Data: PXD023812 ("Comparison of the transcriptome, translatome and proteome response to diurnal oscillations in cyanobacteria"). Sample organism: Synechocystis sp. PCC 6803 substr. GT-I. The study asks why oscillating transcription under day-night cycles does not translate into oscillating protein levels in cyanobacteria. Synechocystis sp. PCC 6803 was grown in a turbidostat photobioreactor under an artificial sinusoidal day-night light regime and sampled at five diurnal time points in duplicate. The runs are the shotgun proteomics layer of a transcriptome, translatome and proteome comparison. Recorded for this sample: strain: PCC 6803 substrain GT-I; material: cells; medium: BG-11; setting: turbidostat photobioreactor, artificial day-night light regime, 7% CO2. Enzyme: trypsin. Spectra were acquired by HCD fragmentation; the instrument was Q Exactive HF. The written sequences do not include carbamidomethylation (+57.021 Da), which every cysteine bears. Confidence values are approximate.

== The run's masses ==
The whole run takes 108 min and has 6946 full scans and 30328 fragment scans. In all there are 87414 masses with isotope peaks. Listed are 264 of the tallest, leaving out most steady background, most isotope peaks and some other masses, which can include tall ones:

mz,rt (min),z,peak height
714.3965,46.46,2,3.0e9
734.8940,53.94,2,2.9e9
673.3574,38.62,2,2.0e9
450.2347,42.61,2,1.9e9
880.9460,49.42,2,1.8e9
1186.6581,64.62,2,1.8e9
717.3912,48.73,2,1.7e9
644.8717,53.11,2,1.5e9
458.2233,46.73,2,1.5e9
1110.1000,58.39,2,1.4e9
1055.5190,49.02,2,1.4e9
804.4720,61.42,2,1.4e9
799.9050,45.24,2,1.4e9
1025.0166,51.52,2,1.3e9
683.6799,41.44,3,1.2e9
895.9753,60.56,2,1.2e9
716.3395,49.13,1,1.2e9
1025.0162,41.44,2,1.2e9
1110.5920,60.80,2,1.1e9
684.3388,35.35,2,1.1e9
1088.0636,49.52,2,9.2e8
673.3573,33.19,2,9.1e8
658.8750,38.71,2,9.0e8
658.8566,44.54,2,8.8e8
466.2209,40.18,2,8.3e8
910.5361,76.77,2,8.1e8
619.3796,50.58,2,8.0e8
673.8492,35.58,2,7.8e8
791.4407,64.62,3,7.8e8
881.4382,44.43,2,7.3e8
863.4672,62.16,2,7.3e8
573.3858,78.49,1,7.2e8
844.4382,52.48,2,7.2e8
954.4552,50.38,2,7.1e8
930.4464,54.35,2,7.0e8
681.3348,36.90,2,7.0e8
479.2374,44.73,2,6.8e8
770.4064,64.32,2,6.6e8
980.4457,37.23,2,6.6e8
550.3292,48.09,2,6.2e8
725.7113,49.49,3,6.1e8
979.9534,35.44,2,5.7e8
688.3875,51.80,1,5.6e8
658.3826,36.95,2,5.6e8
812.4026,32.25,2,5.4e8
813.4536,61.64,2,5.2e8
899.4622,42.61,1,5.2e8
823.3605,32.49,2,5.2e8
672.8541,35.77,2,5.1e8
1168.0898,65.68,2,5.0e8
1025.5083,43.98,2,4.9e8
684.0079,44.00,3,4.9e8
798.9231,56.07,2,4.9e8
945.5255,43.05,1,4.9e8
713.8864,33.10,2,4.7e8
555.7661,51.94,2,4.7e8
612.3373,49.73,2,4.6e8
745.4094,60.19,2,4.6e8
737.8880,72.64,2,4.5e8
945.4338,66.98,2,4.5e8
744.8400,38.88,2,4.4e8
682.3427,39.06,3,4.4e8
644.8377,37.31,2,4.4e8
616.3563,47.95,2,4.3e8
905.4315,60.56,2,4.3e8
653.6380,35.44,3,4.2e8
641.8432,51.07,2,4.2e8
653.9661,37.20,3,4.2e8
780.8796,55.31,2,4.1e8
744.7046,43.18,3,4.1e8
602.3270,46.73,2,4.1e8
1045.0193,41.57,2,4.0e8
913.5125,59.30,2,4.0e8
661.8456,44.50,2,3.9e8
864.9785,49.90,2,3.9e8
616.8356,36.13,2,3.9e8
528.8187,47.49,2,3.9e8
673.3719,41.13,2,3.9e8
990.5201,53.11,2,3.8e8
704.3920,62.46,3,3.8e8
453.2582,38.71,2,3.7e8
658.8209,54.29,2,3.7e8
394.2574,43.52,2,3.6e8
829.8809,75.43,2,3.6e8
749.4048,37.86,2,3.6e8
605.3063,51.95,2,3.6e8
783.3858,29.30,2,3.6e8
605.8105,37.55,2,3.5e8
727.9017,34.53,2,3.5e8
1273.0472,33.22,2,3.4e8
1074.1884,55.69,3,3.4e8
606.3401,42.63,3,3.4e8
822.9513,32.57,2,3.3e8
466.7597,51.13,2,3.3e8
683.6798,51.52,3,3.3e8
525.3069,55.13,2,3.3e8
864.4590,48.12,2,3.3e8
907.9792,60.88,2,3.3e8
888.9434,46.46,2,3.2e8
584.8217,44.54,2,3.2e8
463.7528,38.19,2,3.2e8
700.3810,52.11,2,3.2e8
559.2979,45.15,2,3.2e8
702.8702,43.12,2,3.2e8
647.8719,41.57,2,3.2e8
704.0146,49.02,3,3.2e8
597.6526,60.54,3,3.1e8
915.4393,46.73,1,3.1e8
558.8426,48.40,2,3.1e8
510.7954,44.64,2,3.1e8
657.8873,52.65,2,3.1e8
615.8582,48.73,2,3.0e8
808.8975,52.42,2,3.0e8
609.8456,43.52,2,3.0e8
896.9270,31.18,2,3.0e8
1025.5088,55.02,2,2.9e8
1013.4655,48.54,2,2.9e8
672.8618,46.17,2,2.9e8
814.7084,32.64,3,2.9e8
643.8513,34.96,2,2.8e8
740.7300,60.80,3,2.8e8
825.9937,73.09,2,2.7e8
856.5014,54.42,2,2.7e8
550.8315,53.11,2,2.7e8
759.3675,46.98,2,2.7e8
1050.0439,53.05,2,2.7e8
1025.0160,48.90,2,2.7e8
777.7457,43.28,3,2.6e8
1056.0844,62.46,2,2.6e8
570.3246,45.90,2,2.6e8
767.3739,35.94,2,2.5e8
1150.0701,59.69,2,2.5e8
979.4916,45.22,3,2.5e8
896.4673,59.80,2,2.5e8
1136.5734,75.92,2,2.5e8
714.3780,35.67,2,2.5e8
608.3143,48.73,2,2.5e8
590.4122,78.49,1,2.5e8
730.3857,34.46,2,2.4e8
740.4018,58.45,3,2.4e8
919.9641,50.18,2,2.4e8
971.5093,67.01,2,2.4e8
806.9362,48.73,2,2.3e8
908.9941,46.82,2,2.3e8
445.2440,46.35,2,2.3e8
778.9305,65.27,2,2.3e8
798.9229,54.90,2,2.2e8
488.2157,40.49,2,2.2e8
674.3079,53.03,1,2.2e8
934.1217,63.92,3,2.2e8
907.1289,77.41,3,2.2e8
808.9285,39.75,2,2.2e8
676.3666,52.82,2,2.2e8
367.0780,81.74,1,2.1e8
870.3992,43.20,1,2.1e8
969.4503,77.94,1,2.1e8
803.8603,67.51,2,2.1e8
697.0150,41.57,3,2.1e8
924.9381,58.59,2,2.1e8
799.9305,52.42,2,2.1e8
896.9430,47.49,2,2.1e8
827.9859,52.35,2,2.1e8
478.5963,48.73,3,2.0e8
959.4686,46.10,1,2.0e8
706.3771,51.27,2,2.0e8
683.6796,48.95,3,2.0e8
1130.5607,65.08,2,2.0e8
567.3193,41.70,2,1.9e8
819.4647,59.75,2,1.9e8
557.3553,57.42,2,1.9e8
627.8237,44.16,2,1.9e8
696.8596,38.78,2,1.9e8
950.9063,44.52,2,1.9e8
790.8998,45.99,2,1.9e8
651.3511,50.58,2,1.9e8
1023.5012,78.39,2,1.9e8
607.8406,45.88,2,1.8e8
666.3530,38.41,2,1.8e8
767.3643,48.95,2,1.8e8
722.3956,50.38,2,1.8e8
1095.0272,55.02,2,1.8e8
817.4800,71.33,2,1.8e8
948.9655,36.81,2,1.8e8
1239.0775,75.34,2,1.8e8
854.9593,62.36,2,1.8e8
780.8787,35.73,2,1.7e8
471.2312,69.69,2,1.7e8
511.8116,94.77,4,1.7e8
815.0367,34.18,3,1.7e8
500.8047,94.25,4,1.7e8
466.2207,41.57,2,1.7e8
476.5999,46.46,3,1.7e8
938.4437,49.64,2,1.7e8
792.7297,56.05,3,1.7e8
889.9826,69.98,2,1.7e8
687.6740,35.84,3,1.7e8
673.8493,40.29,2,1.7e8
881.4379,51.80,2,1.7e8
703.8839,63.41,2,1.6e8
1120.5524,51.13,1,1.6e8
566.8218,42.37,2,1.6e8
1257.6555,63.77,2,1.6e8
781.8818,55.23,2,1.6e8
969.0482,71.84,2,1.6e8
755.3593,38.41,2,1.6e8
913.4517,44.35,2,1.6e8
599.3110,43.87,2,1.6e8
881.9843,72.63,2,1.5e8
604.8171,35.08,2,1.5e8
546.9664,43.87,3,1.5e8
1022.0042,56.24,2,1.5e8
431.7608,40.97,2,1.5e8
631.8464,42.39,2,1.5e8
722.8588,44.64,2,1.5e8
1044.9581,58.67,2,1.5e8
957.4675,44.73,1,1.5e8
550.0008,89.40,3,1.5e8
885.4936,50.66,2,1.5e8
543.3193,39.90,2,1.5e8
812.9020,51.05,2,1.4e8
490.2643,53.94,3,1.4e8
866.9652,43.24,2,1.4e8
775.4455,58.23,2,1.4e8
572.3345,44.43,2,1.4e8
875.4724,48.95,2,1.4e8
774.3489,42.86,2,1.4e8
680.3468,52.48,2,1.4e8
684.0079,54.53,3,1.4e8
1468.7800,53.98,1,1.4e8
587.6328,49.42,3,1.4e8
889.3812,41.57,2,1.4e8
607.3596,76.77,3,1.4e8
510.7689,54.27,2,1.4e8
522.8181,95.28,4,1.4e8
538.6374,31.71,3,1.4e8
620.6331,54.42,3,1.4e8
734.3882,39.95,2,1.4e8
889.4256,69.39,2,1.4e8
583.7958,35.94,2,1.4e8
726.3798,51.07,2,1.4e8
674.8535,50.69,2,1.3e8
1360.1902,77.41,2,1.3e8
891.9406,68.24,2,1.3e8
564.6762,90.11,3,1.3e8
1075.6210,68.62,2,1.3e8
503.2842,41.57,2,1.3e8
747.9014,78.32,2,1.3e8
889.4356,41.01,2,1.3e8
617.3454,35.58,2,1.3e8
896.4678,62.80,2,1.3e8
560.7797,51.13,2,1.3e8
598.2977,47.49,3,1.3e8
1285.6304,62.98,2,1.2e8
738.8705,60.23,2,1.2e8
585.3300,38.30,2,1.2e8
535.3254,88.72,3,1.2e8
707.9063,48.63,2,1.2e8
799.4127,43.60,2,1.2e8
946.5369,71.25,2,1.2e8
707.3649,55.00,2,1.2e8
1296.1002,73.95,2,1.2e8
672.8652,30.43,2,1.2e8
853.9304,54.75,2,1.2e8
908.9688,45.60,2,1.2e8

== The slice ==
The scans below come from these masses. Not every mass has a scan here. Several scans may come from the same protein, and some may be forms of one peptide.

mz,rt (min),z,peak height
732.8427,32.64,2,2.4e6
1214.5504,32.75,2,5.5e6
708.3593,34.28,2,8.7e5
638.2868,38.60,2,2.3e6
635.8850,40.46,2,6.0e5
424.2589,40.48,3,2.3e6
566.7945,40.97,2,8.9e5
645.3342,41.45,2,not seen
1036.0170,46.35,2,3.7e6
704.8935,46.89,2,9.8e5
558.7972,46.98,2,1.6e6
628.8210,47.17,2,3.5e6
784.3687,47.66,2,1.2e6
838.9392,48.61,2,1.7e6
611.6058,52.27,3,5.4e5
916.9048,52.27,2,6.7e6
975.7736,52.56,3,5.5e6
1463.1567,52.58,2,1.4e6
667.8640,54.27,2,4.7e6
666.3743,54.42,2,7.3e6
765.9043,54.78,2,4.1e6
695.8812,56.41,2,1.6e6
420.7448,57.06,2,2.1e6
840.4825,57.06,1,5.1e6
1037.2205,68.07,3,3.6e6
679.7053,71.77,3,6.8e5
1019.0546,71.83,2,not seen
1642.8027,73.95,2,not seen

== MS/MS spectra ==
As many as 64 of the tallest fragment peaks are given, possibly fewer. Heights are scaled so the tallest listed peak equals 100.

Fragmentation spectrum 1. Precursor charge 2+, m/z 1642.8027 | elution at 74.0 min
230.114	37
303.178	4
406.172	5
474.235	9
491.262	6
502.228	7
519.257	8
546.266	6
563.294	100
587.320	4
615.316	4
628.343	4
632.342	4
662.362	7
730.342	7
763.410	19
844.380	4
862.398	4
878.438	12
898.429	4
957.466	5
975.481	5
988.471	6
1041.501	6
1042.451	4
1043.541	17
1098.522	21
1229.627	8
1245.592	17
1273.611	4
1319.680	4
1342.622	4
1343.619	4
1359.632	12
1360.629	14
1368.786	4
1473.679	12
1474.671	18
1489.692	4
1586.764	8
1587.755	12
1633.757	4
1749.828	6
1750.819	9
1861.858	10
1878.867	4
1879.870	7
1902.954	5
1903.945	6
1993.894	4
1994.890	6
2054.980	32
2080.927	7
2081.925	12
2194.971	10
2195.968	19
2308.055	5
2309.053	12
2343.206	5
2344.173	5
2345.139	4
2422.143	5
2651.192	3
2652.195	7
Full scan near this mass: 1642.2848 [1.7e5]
Peptide candidates:
1. ILDEMGPLFNVPPVTNIYEVCSEVEAYGK picked at isotope +1, 55%
Assigned peaks: y9 = 1042.451, y18 = 2054.980, b11 = 1229.627, precursor-NH3(2+) = 1633.757

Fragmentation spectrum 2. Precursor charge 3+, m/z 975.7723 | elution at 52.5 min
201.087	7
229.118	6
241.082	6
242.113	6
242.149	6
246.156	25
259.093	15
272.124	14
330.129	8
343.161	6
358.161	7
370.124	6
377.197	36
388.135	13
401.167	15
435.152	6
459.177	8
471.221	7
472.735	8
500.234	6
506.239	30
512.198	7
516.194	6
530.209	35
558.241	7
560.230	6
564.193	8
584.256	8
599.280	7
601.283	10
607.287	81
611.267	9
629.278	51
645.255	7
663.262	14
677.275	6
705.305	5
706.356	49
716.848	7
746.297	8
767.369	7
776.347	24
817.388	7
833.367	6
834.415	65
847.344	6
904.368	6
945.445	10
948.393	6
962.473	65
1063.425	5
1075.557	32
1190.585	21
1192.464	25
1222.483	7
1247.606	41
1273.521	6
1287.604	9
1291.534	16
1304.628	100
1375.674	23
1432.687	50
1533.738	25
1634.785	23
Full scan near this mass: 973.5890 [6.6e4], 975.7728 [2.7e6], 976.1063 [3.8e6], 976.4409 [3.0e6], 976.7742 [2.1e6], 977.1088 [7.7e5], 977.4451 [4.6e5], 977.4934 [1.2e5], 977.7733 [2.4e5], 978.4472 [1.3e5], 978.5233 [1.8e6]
Peptide candidates:
1. AAEEEVFGDDEVTTGAGGDLQQVTEMAR, 99%
Assigned peaks: y2 = 246.156, y3 = 377.197, y4 = 506.239, y5 = 607.287, y6 = 706.356, y7 = 834.415, y8 = 962.473, y9 = 1075.557, y10 = 1190.585, y11 = 1247.606, y12 = 1304.628, y13 = 1375.674, y14 = 1432.687, y14(2+) = 716.848, y15 = 1533.738, y15(2+) = 767.369, y16 = 1634.785, b3 = 272.124, b4 = 401.167, b5 = 530.209, b6 = 629.278, b7 = 776.347, b8 = 833.367, b9 = 948.393, b10 = 1063.425, b11 = 1192.464, b12 = 1291.534, y7-NH3 = 817.388, y8-NH3 = 945.445, y8-H2O(2+) = 472.735, y12-NH3 = 1287.604, b5-H2O = 512.198, b6-H2O = 611.267, b12-H2O = 1273.521, a6 = 601.283, internal AE = 201.087, internal EV = 229.118, internal EE-H2O = 241.082, internal LQ = 242.149, internal EE = 259.093, internal AEE = 330.129, internal GGDL = 343.161, internal EEV = 358.161, internal EEE-H2O = 370.124, internal EEE = 388.135, internal FGDD = 435.152

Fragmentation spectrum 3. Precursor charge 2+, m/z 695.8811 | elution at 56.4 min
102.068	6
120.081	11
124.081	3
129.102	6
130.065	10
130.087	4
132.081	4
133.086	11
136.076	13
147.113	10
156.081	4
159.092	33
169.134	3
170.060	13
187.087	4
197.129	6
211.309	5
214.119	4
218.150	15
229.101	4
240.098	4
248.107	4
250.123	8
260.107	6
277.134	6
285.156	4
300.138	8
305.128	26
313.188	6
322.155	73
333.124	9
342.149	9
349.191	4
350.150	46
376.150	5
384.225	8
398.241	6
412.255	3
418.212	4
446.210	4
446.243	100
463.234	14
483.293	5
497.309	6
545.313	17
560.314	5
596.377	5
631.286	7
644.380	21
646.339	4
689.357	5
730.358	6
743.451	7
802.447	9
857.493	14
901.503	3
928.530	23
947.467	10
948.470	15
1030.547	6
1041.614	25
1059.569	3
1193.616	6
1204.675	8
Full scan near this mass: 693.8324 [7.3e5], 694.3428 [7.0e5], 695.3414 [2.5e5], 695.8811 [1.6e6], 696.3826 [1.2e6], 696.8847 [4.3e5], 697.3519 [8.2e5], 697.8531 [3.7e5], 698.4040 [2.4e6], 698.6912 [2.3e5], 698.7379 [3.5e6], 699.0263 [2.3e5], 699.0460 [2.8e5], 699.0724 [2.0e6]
Peptide candidates:
1. WYLANVVVPMAK, 99%
Assigned peaks: y1 = 147.113, y2 = 218.150, y3 = 349.191, y4 = 446.243, y5 = 545.313, y6 = 644.380, y7 = 743.451, y8 = 857.493, y9 = 928.530, y10 = 1041.614, y11 = 1204.675, b2 = 350.150, b3 = 463.234, y1-H2O = 129.102, y1-NH3 = 130.087, b5-NH3 = 631.286, b6-NH3 = 730.358, a2 = 322.155, internal NV = 214.119, internal PM = 229.101, internal ANV = 285.156, internal PMA = 300.138, internal NVV = 313.188, internal ANVV = 384.225, internal LANV = 398.241, internal NVVV = 412.255, immonium Y = 136.076, immonium W = 159.092
Further peaks fit a co-eluting peptide: VPYDILEAISNR, charge 2, m/z 695.37; its peaks: b2 = 197.129, y5 = 560.314, y6 = 689.357, y7 = 802.447, y9 = 1030.547, y10 = 1193.616

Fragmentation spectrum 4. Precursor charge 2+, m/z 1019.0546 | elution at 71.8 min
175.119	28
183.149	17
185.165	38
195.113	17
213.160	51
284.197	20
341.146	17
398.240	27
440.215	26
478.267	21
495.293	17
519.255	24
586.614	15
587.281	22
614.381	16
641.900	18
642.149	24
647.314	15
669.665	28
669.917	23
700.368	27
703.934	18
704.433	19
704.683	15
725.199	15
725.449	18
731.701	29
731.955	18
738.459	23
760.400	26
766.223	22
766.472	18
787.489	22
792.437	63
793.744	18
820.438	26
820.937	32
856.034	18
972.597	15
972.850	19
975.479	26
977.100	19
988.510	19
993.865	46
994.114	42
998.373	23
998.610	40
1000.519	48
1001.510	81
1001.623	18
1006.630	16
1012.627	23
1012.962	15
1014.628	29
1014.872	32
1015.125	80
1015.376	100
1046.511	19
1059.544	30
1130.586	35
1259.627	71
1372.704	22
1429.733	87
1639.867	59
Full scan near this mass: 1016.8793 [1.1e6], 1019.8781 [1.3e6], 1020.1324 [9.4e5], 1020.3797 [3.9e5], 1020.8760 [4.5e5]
Peptide candidates:
1. VLANPIGIEAAEVLQAWDK, 99%
Assigned peaks: y4 = 519.255, y5 = 647.314, y6 = 760.400, y8 = 988.510, y9 = 1059.544, y10 = 1130.586, y11 = 1259.627, y12 = 1372.704, y13 = 1429.733, y15 = 1639.867, y15(2+) = 820.438, b2 = 213.160, b3 = 284.197, b4 = 398.240, b5 = 495.293, b5-NH3 = 478.267, a2 = 185.165, y15(2+) 13C = 820.937

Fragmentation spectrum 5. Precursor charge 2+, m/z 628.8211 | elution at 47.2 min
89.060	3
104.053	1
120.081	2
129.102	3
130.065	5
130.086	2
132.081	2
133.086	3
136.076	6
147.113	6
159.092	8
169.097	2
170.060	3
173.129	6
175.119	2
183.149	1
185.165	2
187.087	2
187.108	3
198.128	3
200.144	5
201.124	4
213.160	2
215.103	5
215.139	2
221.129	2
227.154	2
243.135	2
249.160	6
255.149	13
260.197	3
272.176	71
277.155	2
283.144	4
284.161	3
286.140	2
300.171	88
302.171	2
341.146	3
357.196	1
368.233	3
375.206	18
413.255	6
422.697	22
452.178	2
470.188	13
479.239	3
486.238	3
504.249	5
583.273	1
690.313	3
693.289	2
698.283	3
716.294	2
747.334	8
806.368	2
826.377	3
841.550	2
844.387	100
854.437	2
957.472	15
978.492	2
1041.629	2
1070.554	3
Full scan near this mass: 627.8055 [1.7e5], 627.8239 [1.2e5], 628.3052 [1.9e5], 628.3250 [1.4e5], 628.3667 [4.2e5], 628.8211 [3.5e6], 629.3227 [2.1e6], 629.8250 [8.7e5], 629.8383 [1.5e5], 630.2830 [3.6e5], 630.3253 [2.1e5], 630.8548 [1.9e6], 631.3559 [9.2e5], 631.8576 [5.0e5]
Peptide candidates:
1. WLIPGGEEPMK, 99%
Assigned peaks: y1 = 147.113, y3 = 375.206, y4 = 504.249, y6 = 690.313, y7 = 747.334, y8 = 844.387, y8(2+) = 422.697, y9 = 957.472, y9(2+) = 479.239, y10 = 1070.554, b2 = 300.171, b3 = 413.255, y1-H2O = 129.102, y1-NH3 = 130.086, y3-H2O = 357.196, y4-H2O = 486.238, y8-H2O = 826.377, a2 = 272.176, internal PGGE = 341.146, internal PGGEE = 470.188, immonium M = 104.053, immonium W = 159.092

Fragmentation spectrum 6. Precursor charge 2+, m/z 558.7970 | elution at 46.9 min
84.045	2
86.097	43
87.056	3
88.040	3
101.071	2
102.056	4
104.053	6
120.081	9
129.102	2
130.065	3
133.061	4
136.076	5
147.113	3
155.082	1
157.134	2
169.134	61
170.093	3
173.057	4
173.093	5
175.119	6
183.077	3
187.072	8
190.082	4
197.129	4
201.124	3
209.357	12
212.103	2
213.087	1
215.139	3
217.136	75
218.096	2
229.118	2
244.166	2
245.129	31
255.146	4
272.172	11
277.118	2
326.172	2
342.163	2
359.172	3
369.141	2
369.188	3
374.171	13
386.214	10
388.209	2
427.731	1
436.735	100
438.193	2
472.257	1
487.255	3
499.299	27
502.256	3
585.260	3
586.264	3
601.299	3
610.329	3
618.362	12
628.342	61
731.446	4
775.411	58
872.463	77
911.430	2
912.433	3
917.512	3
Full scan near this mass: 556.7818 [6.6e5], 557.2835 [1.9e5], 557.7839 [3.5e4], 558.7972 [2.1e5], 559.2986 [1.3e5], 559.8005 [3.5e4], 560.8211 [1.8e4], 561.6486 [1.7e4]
Peptide candidates:
1. LMPFEINPR, 99%
Assigned peaks: y1 = 175.119, y2 = 272.172, y3 = 386.214, y4 = 499.299, y5 = 628.342, y6 = 775.411, y6(2+) = 388.209, y7 = 872.463, y7(2+) = 436.735, y8(2+) = 502.256, b2 = 245.129, y2-NH3 = 255.146, y3-NH3 = 369.188, y5-H2O = 610.329, y7-H2O(2+) = 427.731, a2 = 217.136, internal NP = 212.103, internal FE = 277.118, internal PFE = 374.171, internal PFEI = 487.255, internal PFEIN = 601.299, immonium E-H2O = 84.045, immonium L/I = 86.097, immonium N = 87.056, immonium E = 102.056, immonium M = 104.053, immonium F = 120.081

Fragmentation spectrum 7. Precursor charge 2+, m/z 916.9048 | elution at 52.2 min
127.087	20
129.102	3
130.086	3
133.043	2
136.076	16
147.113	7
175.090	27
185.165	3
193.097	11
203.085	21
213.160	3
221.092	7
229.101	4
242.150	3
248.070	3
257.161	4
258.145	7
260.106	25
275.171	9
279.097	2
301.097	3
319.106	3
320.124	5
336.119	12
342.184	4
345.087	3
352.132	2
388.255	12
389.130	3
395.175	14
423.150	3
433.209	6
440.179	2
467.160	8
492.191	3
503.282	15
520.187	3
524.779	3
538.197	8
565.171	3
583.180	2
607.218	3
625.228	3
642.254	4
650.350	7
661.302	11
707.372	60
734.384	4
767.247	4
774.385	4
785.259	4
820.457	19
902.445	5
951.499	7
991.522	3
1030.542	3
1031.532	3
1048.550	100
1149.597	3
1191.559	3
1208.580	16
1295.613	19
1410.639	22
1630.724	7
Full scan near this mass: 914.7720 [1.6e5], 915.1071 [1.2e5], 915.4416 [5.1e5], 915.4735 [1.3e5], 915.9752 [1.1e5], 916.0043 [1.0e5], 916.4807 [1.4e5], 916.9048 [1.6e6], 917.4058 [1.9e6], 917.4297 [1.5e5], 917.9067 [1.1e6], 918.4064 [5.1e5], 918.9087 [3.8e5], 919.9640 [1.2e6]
Peptide candidates:
1. AMGYDSCPMIGFDLQK, 99%
Assigned peaks: y1 = 147.113, y2 = 275.171, y3 = 388.255, y4 = 503.282, y5 = 650.350, y6 = 707.372, y7 = 820.457, y8 = 951.499, y9 = 1048.550, y9(2+) = 524.779, y10 = 1208.580, y11 = 1295.613, y12 = 1410.639, y14 = 1630.724, b2 = 203.085, b3 = 260.106, b5 = 538.197, b6 = 625.228, b7 = 785.259, y1-H2O = 129.102, y1-NH3 = 130.086, y2-H2O = 257.161, y2-NH3 = 258.145, y9-H2O = 1030.542, y9-NH3 = 1031.532, y10-NH3 = 1191.559, b5-H2O = 520.187, b6-H2O = 607.218, b7-H2O = 767.247, a2 = 175.090, internal GY-CO = 193.097, internal GY = 221.092, internal PM = 229.101, internal LQ = 242.150, internal SC = 248.070, internal YD = 279.097, internal GFD = 320.124, internal GYD = 336.119, internal PMI = 342.184, internal MGY = 352.132, internal CPM = 389.130, internal GYDS = 423.150, internal IGFD = 433.209, internal MGYD = 467.160, internal PMIGFD = 661.302, immonium C(cam) = 133.043, immonium Y = 136.076

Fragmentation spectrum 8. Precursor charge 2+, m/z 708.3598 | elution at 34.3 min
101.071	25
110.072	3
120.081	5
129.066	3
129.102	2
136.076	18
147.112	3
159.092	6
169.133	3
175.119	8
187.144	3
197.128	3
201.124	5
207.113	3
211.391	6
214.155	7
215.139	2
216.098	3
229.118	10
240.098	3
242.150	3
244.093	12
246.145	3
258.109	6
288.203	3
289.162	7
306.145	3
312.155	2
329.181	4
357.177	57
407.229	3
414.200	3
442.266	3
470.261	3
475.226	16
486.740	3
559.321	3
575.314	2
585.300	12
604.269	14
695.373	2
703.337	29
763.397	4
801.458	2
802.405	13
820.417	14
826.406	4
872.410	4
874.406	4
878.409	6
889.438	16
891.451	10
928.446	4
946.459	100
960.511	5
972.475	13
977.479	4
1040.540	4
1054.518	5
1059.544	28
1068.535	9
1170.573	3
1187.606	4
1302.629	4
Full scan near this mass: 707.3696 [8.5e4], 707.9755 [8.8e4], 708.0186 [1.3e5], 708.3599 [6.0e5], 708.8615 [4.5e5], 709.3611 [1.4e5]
Peptide candidates:
1. IN[+0.9840]QIGSVVEGENR, 99%
Assigned peaks: y1 = 175.119, y2 = 289.162, y4 = 475.226, y5 = 604.269, y6 = 703.337, y7 = 802.405, y8 = 889.438, y9 = 946.459, y10 = 1059.544, y11 = 1187.606, y12 = 1302.629, b2 = 229.118, b3 = 357.177, b4 = 470.261, y8-NH3 = 872.410, y9-H2O = 928.446, y11-NH3 = 1170.573, y11-H2O(2+) = 585.300, b7-H2O = 695.373, a2 = 201.124, a3 = 329.181, a4 = 442.266, internal QI-CO = 214.155, internal N[+0.9840]Q-CO = 216.098, internal QI = 242.150, internal N[+0.9840]Q = 244.093, internal N[+0.9840]QIG = 414.200, immonium Q = 101.071

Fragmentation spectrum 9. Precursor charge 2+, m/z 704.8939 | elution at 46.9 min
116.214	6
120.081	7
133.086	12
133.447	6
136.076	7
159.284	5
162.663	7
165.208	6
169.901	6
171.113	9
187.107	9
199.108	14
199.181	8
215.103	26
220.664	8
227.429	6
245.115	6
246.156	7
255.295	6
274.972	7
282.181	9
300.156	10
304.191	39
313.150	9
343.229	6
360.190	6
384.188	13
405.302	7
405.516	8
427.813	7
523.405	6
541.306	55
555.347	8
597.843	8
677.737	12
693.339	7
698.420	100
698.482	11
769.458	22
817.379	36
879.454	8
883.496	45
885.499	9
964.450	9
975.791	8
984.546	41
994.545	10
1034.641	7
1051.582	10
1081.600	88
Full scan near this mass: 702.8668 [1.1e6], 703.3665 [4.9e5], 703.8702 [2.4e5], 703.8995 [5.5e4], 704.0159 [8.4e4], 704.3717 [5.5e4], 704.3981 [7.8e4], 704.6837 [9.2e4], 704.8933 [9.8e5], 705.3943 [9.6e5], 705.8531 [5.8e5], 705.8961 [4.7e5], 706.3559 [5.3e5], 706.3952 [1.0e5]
Peptide candidates:
1. VDLPTNAPELIAR, 99%
Assigned peaks: y2 = 246.156, y6 = 698.420, y7 = 769.458, y8 = 883.496, y9 = 984.546, y10 = 1081.600, y10(2+) = 541.306, y11(2+) = 597.843, b2 = 215.103, a2 = 187.107, internal PT-CO = 171.113, internal PT = 199.108, internal PTN = 313.150, internal PTNA = 384.188

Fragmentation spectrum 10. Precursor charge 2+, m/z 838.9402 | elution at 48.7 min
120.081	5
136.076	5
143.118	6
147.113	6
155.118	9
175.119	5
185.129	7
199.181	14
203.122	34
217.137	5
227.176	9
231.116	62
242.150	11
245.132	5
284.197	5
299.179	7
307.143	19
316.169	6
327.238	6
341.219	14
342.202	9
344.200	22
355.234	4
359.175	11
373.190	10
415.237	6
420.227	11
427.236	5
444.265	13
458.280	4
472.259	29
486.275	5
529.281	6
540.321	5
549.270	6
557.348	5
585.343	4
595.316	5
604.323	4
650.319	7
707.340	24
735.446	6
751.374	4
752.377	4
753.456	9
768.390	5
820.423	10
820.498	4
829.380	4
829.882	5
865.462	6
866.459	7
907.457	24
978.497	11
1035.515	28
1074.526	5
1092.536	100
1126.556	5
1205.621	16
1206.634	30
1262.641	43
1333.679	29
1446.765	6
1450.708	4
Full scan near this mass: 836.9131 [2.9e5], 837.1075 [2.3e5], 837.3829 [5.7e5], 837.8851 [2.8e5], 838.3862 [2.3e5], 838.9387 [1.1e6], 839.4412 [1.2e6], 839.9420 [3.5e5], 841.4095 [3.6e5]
Peptide candidates:
1. VMIAGIGGASLGTEICK, 99%
Assigned peaks: y1 = 147.113, y2 = 307.143, y3 = 420.227, y4 = 549.270, y5 = 650.319, y6 = 707.340, y7 = 820.423, y8 = 907.457, y9 = 978.497, y10 = 1035.515, y11 = 1092.536, y12 = 1205.621, y13 = 1262.641, y14 = 1333.679, y15 = 1446.765, b2 = 231.116, b3 = 344.200, b4 = 415.237, b5 = 472.259, b6 = 585.343, y11-H2O = 1074.526, a2 = 203.122, a5 = 444.265, a6 = 557.348, internal IA = 185.129, internal MI-CO = 217.137, internal IAG = 242.150, internal MI = 245.132, internal MIA = 316.169, internal IAGI = 355.234, internal MIAG = 373.190

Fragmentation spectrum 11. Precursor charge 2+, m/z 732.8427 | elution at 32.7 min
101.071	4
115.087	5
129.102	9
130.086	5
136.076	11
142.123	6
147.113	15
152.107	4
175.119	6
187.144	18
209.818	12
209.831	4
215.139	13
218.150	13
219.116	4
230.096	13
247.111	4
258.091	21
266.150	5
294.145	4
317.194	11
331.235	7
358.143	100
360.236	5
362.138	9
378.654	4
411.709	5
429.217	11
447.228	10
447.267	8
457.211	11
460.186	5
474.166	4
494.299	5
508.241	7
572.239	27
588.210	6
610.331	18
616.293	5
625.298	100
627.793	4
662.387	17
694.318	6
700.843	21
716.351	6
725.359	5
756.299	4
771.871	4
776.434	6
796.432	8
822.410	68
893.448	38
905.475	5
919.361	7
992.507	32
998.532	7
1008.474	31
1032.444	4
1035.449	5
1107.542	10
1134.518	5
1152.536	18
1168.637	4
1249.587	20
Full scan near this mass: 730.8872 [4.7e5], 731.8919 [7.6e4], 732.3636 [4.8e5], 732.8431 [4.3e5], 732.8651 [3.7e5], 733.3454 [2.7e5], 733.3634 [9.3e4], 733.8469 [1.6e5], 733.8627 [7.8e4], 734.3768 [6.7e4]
Peptide candidates:
1. [-17.0265]-QVM[+15.9949]VDAPDYSGRK, 99%
Assigned peaks: y1 = 147.113, y3 = 360.236, y4 = 447.267, y5 = 610.331, y6 = 725.359, y7 = 822.410, y7(2+) = 411.709, y8 = 893.448, y8(2+) = 447.228, y9 = 1008.474, y10 = 1107.542, y11(2+) = 627.793, b3 = 358.143, b4 = 457.211, b5 = 572.239, y1-H2O = 129.102, y1-NH3 = 130.086, b3-CH4SO = 294.145, b5-CH4SO = 508.241, a4 = 429.217, precursor-CH4SO(2+) = 700.843, internal VM[+15.9949]-CO = 219.116, internal VM[+15.9949] = 247.111, internal M[+15.9949]VD = 362.138, immonium Q = 101.071, immonium Y = 136.076

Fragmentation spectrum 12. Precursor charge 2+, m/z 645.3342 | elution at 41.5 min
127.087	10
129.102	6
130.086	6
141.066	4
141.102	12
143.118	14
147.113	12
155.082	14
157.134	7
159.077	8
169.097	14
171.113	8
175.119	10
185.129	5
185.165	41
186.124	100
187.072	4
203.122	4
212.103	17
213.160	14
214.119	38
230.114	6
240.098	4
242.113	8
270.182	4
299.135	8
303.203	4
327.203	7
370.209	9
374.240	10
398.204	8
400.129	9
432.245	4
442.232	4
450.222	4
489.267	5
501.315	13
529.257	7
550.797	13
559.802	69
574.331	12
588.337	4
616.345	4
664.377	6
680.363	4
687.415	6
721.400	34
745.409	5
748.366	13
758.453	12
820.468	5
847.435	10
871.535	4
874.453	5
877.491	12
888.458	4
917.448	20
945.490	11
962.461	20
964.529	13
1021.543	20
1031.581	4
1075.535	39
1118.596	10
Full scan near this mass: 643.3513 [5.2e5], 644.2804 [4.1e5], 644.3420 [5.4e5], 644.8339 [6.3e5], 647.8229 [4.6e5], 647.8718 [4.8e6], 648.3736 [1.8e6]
Peptide candidates:
1. NVLDVCVDAGVK picked at isotope +1, 99%
Assigned peaks: y1 = 147.113, y3 = 303.203, y4 = 374.240, y5 = 489.267, y6 = 588.337, y7 = 748.366, y8 = 847.435, y9 = 962.461, b2 = 214.119, b3 = 327.203, b4 = 442.232, y1-H2O = 129.102, y1-NH3 = 130.086, a2 = 186.124

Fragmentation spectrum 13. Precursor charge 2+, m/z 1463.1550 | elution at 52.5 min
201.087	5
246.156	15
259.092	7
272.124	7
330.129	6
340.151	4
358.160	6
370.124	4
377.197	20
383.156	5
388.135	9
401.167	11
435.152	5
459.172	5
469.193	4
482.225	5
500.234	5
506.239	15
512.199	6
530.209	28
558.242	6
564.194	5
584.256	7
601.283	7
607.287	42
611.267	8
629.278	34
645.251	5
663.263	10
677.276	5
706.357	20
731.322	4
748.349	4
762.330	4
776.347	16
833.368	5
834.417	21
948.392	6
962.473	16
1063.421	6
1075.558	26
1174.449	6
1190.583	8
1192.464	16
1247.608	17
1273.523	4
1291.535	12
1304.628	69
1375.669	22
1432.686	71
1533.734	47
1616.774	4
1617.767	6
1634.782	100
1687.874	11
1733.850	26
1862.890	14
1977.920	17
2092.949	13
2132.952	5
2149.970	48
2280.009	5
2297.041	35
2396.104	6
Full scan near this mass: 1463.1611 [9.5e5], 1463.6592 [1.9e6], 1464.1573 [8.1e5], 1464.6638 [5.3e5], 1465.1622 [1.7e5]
Same neutral mass as scan 2, in a different charge state and at about the same time. Shared peaks include scan 2's y9, y10, y11, y12, y13, y14, y15 and y16.
Peptide candidates:
1. AAEEEVFGDDEVTTGAGGDLQQVTEMAR, 99%
Assigned peaks: y2 = 246.156, y3 = 377.197, y4 = 506.239, y5 = 607.287, y6 = 706.357, y7 = 834.417, y8 = 962.473, y9 = 1075.558, y10 = 1190.583, y11 = 1247.608, y12 = 1304.628, y13 = 1375.669, y14 = 1432.686, y15 = 1533.734, y16 = 1634.782, y17 = 1733.850, y18 = 1862.890, y19 = 1977.920, y20 = 2092.949, y21 = 2149.970, y22 = 2297.041, y23 = 2396.104, b3 = 272.124, b4 = 401.167, b5 = 530.209, b6 = 629.278, b7 = 776.347, b8 = 833.368, b9 = 948.392, b10 = 1063.421, b11 = 1192.464, b12 = 1291.535, y16-H2O = 1616.774, y16-NH3 = 1617.767, y21-NH3 = 2132.952, y22-NH3 = 2280.009, b4-H2O = 383.156, b5-H2O = 512.199, b6-H2O = 611.267, b11-H2O = 1174.449, b12-H2O = 1273.523, a6 = 601.283, a7 = 748.349, internal AE = 201.087, internal EE = 259.092, internal AEE = 330.129, internal EEV-H2O = 340.151, internal EEV = 358.160, internal EEE-H2O = 370.124, internal EEE = 388.135, internal FGDD = 435.152, internal AEEE = 459.172

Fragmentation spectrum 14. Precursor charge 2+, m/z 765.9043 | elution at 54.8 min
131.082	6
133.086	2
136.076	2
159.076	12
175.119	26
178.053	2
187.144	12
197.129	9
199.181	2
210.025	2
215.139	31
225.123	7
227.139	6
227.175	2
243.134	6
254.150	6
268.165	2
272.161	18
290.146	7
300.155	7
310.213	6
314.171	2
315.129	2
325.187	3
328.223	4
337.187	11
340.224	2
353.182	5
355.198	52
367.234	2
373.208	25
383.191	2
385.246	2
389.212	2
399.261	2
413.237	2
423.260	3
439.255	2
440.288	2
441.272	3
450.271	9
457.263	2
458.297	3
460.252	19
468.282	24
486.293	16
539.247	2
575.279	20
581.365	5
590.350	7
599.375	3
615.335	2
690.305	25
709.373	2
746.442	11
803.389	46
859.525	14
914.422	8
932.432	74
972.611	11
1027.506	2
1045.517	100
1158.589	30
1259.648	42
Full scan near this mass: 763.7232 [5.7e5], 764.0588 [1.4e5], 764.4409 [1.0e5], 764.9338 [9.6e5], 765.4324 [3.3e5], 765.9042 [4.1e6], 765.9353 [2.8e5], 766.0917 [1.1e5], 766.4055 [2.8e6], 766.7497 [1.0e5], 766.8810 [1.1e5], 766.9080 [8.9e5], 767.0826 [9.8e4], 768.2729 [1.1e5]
Peptide candidates:
1. SAITLLEIDDAVDR, 99%
Assigned peaks: y1 = 175.119, y2 = 290.146, y3 = 389.212, y4 = 460.252, y5 = 575.279, y6 = 690.305, y7 = 803.389, y8 = 932.432, y9 = 1045.517, y11 = 1259.648, b2 = 159.076, b3 = 272.161, b4 = 373.208, b5 = 486.293, b6 = 599.375, y8-H2O = 914.422, y9-H2O = 1027.506, b3-H2O = 254.150, b4-H2O = 355.198, b5-H2O = 468.282, b6-H2O = 581.365, a2 = 131.082, a5 = 458.297, internal IT-CO = 187.144, internal IT-H2O = 197.129, internal LL-CO = 199.181, internal IT = 215.139, internal LE-H2O = 225.123, internal LL = 227.175, internal LE = 243.134, internal ITL-H2O = 310.213, internal ITL = 328.223, internal AITL = 399.261, internal TLLE = 457.263

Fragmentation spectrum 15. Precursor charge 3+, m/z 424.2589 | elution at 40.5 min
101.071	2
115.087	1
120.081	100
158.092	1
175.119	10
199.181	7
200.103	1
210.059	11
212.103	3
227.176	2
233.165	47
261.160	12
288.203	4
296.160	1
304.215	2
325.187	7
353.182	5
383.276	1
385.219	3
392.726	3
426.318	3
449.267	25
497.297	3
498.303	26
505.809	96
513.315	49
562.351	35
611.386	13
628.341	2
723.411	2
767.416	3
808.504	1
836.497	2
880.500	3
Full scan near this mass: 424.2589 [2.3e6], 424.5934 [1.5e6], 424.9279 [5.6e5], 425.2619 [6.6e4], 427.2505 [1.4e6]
Peptide candidates:
1. FLIIRDPQLR, 99%
Assigned peaks: y1 = 175.119, y2 = 288.203, y4 = 513.315, y5 = 628.341, y6(2+) = 392.726, y7(2+) = 449.267, y8(2+) = 505.809, y9(2+) = 562.351, b2 = 261.160, y1-NH3 = 158.092, y6-NH3 = 767.416, y7-NH3 = 880.500, y8-NH3(2+) = 497.297, a2 = 233.165, internal LI-CO = 199.181, internal LI = 227.176, internal IIR = 383.276, internal IRD = 385.219, internal IIRD = 498.303, immonium Q = 101.071, immonium F = 120.081

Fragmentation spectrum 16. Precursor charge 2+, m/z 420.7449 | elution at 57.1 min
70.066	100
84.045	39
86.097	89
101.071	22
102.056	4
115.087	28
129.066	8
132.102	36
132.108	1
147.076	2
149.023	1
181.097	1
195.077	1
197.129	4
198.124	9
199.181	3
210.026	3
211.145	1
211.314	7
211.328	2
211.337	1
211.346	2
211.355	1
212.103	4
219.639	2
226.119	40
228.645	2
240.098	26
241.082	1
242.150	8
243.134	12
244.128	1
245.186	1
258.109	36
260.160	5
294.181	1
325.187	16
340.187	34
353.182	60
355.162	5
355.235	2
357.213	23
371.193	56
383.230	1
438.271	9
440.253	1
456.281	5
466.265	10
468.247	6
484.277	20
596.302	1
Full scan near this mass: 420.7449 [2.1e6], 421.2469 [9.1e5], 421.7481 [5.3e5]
Peptide candidates:
1. EQLIPQL, 99%
Assigned peaks: y1 = 132.102, y2 = 260.160, y3 = 357.213, b2 = 258.109, b3 = 371.193, b4 = 484.277, y2-H2O = 242.150, y2-NH3 = 243.134, y3-NH3 = 340.187, b2-H2O = 240.098, b2-NH3 = 241.082, b3-H2O = 353.182, b4-H2O = 466.265, a1 = 102.056, a4 = 456.281, internal PQ-CO = 198.124, internal IP = 211.145, internal PQ = 226.119, internal QLI = 355.235, immonium P = 70.066, immonium E-H2O = 84.045, immonium L/I = 86.097, immonium Q = 101.071

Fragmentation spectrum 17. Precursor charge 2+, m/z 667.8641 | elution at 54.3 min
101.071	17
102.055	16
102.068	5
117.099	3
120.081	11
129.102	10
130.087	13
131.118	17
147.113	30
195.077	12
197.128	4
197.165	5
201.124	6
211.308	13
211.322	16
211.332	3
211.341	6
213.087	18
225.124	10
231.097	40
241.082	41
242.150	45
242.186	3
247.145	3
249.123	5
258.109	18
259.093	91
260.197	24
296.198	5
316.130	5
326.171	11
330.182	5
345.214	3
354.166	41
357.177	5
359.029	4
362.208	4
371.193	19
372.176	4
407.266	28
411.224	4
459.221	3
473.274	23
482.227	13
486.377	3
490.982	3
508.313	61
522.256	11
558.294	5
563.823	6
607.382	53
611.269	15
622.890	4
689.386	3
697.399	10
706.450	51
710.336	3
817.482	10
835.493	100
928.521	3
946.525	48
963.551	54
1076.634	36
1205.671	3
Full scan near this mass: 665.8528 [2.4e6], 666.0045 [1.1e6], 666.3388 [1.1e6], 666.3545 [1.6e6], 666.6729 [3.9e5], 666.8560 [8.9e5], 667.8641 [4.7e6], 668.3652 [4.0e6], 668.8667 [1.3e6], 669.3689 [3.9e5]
Peptide candidates:
1. EELQEVVTFLK, 99%
Assigned peaks: y1 = 147.113, y2 = 260.197, y3 = 407.266, y4 = 508.313, y5 = 607.382, y6 = 706.450, y7 = 835.493, y8 = 963.551, y9 = 1076.634, y10 = 1205.671, b2 = 259.093, b3 = 372.176, y1-H2O = 129.102, y1-NH3 = 130.087, y2-H2O = 242.186, y6-NH3(2+) = 345.214, y7-H2O = 817.482, y8-NH3 = 946.525, y8-H2O(2+) = 473.274, b2-H2O = 241.082, b3-H2O = 354.166, b4-H2O = 482.227, b5-H2O = 611.269, b6-H2O = 710.336, a1 = 102.055, a2 = 231.097, internal VT = 201.124, internal LQ = 242.150, internal TF = 249.123, internal QE = 258.109, internal QEV = 357.177, internal TFL = 362.208, internal ELQ = 371.193, immonium Q = 101.071, immonium F = 120.081

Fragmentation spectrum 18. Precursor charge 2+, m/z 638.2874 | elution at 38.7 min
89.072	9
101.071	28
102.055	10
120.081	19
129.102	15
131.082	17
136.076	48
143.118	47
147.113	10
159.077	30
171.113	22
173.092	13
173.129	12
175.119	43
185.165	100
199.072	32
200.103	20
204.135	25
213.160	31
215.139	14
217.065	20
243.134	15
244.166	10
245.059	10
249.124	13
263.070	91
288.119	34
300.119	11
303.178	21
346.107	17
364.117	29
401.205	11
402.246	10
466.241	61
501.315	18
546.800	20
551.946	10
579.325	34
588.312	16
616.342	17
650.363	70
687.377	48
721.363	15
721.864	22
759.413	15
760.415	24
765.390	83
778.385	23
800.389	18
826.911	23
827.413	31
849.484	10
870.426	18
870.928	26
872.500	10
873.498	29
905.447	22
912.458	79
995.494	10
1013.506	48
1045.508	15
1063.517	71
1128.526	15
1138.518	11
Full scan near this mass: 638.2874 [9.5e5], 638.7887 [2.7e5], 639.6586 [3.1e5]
Peptide candidates:
1. M[+15.9949]DTFDAIYQR, 99%
Assigned peaks: y1 = 175.119, y2 = 303.178, y3 = 466.241, y4 = 579.325, y5 = 650.363, y6 = 765.390, y7 = 912.458, y8 = 1013.506, y9 = 1128.526, b2 = 263.070, b3 = 364.117, y8-H2O = 995.494, b2-CH4SO = 199.072, b2-H2O = 245.059, b3-CH4SO = 300.119, b3-H2O = 346.107, immonium Q = 101.071, immonium F = 120.081, immonium Y = 136.076

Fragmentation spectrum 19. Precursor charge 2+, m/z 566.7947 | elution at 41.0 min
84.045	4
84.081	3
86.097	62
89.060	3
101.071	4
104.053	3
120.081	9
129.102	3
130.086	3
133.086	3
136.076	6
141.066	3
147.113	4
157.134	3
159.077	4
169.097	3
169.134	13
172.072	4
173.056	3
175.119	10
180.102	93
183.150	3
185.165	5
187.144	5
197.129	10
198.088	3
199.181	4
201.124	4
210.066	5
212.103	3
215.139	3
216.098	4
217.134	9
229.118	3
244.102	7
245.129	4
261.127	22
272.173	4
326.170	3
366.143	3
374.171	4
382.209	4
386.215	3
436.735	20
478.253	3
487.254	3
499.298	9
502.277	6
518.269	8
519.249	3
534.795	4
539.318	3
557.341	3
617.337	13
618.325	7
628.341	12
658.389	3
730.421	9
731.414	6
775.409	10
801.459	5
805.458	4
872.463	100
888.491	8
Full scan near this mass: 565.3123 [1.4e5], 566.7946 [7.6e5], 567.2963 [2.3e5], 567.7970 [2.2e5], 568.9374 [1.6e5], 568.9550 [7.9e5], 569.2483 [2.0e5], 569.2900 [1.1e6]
Relative to scan 6, this peptide measures about 16.00 Da heavier. Recurring here: scan 6's y1, y2, y3, y4, y5, y6, y7 and y7(2+). Shifted by that mass: that scan's b2 to 261.127.
Peptide candidates:
1. LM[+15.9949]PFEINPR, 99%
Assigned peaks: y1 = 175.119, y2 = 272.173, y3 = 386.215, y4 = 499.298, y5 = 628.341, y6 = 775.409, y7 = 872.463, y7(2+) = 436.735, b2 = 261.127, b2-CH4SO = 197.129, precursor-CH4SO(2+) = 534.795, internal NP = 212.103, internal PF-CO = 217.134, internal PF = 245.129, internal PFE = 374.171, internal PFEI = 487.254, immonium E-H2O = 84.045, immonium L/I = 86.097, immonium M = 104.053, immonium F = 120.081
Further peaks fit a co-eluting peptide: SAGLFTPSVVR, charge 2, m/z 567.32; its peaks: b2 = 159.077, b3 = 216.098, y5 = 557.341, y6 = 658.389, y7 = 805.458

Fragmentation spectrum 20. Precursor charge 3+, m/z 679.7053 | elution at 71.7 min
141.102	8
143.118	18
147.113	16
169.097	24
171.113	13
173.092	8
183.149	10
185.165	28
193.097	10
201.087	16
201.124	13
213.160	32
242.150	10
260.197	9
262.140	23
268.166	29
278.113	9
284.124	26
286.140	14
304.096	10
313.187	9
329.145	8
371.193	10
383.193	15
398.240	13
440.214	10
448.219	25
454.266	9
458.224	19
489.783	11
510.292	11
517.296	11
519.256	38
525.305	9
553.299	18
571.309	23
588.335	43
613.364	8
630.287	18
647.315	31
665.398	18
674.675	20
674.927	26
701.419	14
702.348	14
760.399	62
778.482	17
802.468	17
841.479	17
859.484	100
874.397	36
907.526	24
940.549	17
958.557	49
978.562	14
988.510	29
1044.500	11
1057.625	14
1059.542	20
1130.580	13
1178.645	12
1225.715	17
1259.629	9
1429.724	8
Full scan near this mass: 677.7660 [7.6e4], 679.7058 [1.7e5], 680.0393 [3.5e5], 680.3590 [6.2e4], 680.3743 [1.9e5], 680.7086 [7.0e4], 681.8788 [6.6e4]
The same neutral mass as scan 4, at another charge and at about the same time. Recurring here: that scan's y4, y5, y6, y8, y9, y10, y11 and y13.
Peptide candidates:
1. VLANPIGIEAAEVLQAWDK, 99%
Assigned peaks: y1 = 147.113, y2 = 262.140, y3 = 448.219, y4 = 519.256, y5 = 647.315, y6 = 760.399, y8 = 988.510, y9 = 1059.542, y10 = 1130.580, y11 = 1259.629, y13 = 1429.724, b2 = 213.160, b4 = 398.240, b7 = 665.398, b8 = 778.482, b9 = 907.526, b10 = 978.562, b12 = 1178.645, y5-NH3 = 630.287, a2 = 185.165, internal IG-CO = 143.118, internal IG = 171.113, internal EA-CO = 173.092, internal EA = 201.087, internal LQ = 242.150, internal PIG = 268.166, internal LQA = 313.187, internal GIEA = 371.193, internal PIGIE = 510.292

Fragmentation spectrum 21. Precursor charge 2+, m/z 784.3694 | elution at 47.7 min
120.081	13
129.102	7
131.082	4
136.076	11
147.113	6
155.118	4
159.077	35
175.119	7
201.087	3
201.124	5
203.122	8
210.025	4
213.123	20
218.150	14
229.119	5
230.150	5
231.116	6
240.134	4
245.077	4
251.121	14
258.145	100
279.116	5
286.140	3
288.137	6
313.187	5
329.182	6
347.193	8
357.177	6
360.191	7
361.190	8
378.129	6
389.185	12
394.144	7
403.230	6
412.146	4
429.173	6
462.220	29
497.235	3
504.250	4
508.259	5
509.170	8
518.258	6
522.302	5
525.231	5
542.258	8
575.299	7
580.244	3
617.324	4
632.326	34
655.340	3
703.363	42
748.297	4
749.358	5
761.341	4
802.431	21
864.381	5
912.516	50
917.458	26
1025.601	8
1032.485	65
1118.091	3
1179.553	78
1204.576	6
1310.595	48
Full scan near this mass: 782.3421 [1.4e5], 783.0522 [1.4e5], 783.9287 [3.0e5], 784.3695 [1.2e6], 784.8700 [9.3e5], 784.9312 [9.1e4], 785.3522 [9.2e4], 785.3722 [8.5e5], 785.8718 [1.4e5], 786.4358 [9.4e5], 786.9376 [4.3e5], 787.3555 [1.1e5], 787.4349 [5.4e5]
Peptide candidates:
1. TGVMFDDVAGIDEAK, 99%
Assigned peaks: y1 = 147.113, y2 = 218.150, y3 = 347.193, y4 = 462.220, y5 = 575.299, y6 = 632.326, y7 = 703.363, y8 = 802.431, y9 = 917.458, y10 = 1032.485, y11 = 1179.553, y12 = 1310.595, b2 = 159.077, b3 = 258.145, b4 = 389.185, y1-H2O = 129.102, y2-NH3 = 201.124, y3-H2O = 329.182, b3-H2O = 240.134, b7-H2O = 748.297, a2 = 131.082, a3 = 230.150, a4 = 361.190, internal EA = 201.087, internal VM-CO = 203.122, internal ID = 229.119, internal VM = 231.116, internal DE = 245.077, internal MF-CO = 251.121, internal MF = 279.116, internal DVA = 286.140, internal GVM = 288.137, internal AGID = 357.177, internal FDD = 378.129, internal MFD = 394.144, internal MFDD = 509.170, immonium F = 120.081

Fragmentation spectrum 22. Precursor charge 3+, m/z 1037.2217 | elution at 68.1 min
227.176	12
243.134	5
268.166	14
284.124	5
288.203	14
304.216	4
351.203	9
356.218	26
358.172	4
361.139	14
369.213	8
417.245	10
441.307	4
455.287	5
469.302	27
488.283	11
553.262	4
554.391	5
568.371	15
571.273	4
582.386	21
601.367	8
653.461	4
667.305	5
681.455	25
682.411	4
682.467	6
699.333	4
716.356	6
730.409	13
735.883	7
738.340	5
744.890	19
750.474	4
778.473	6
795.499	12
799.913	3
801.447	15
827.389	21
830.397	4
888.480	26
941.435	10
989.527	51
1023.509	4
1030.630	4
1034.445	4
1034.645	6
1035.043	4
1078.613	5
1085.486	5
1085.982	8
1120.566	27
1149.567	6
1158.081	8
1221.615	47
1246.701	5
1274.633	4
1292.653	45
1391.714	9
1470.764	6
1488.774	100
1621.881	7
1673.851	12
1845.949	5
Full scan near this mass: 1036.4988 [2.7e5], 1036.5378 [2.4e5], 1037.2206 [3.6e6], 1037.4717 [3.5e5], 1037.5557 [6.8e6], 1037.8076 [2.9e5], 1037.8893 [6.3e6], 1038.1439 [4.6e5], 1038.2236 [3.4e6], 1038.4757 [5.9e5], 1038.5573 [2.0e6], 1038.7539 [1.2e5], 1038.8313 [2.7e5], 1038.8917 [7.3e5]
Peptide candidates:
1. LLELLVNPGESVTAGQPVATMTSAELAELR, 99%
Assigned peaks: y2 = 288.203, y3 = 417.245, y4 = 488.283, y5 = 601.367, y6 = 730.409, y7 = 801.447, y8 = 888.480, y9 = 989.527, y10 = 1120.566, y11 = 1221.615, y12 = 1292.653, y13 = 1391.714, y14 = 1488.774, y14(2+) = 744.890, y16 = 1673.851, y18 = 1845.949, y23(2+) = 1158.081, b2 = 227.176, b3 = 356.218, b4 = 469.302, b5 = 582.386, b6 = 681.455, b7 = 795.499, b10 = 1078.613, b16 = 1621.881, y12-H2O = 1274.633, y14-H2O = 1470.764, y14-H2O(2+) = 735.883, y15-H2O(2+) = 799.913, y23-NH3(2+) = 1149.567, b7-NH3 = 778.473, b12-H2O = 1246.701, a4 = 441.307, a5 = 554.391, a6 = 653.461, internal LE = 243.134, internal PVA = 268.166, internal PGE = 284.124, internal TAGQ = 358.172, internal PVAT = 369.213, internal ELLV = 455.287, internal PGESVT = 571.273

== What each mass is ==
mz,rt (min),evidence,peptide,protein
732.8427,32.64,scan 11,[-17.0265]-QVM[+15.9949]VDAPDYSGRK,ftsH2
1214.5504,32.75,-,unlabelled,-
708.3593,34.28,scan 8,IN[+0.9840]QIGSVVEGENR,Slr6042 protein (Q6YRW2)
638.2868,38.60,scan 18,M[+15.9949]DTFDAIYQR,drgA
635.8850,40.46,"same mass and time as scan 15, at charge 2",FLIIRDPQLR,drgA
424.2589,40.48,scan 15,FLIIRDPQLR,drgA
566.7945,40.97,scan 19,LM[+15.9949]PFEINPR,Slr1616 protein (P72894)
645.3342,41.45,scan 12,NVLDVCVDAGVK picked at isotope +1,Slr1616 protein (P72894)
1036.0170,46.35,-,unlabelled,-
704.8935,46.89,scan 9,VDLPTNAPELIAR,ftsH2
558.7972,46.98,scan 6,LMPFEINPR,Slr1616 protein (P72894)
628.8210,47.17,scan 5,WLIPGGEEPMK,Slr1616 protein (P72894)
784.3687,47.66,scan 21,TGVMFDDVAGIDEAK,ftsH2
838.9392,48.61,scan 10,VMIAGIGGASLGTEICK,Slr1616 protein (P72894)
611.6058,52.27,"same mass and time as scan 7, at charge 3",AMGYDSCPMIGFDLQK,drgA
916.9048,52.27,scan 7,AMGYDSCPMIGFDLQK,drgA
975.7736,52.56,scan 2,AAEEEVFGDDEVTTGAGGDLQQVTEMAR,ftsH2
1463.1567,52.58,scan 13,AAEEEVFGDDEVTTGAGGDLQQVTEMAR,ftsH2
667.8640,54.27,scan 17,EELQEVVTFLK,ftsH2 (or a close relative)
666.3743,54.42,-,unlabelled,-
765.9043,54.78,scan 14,SAITLLEIDDAVDR,ftsH2
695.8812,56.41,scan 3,WYLANVVVPMAK,menG
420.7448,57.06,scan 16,EQLIPQL,ftsH2
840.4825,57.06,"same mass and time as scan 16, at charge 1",EQLIPQL,ftsH2
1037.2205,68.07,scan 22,LLELLVNPGESVTAGQPVATMTSAELAELR,Slr6042 protein (Q6YRW2)
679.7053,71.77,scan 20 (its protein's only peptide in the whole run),VLANPIGIEAAEVLQAWDK,7-beta-(4-carbaxybutanamido)cephalosporanic acid acylase (Q55592) (rests on one peptide)
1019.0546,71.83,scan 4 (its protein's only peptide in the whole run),VLANPIGIEAAEVLQAWDK,7-beta-(4-carbaxybutanamido)cephalosporanic acid acylase (Q55592) (rests on one peptide)
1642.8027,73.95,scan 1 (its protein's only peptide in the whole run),ILDEMGPLFNVPPVTNIYEVCSEVEAYGK picked at isotope +1 (uncertain),"Slr1437 protein (P73503), if the peptide is right (rests on one peptide)"

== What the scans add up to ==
- Scans 2, 9, 11, 13, 14, 16, 17 and 21: 7 peptides of ATP-dependent zinc metalloprotease FtsH 2 (ftsH2, Q55700). These scans cover residues 86-98, 167-192, 336-348, 398-411, 493-520 and 621-627 of its 627 residues. 1 of the peptides could also come from a close relative.
- Scans 5, 6, 10, 12 and 19: 4 peptides of Slr1616 protein (slr1616, P72894). These scans cover residues 7-23, 64-86 and 279-287 of its 341 residues.
- Scans 7, 15 and 18: 3 peptides of Protein DrgA (drgA, Q55233). These scans cover residues 1-10, 48-57 and 141-156 of its 210 residues.
- Scans 8 and 22: 2 peptides of Slr6042 protein (slr6042, Q6YRW2). These scans cover residues 98-127 and 344-356 of its 545 residues.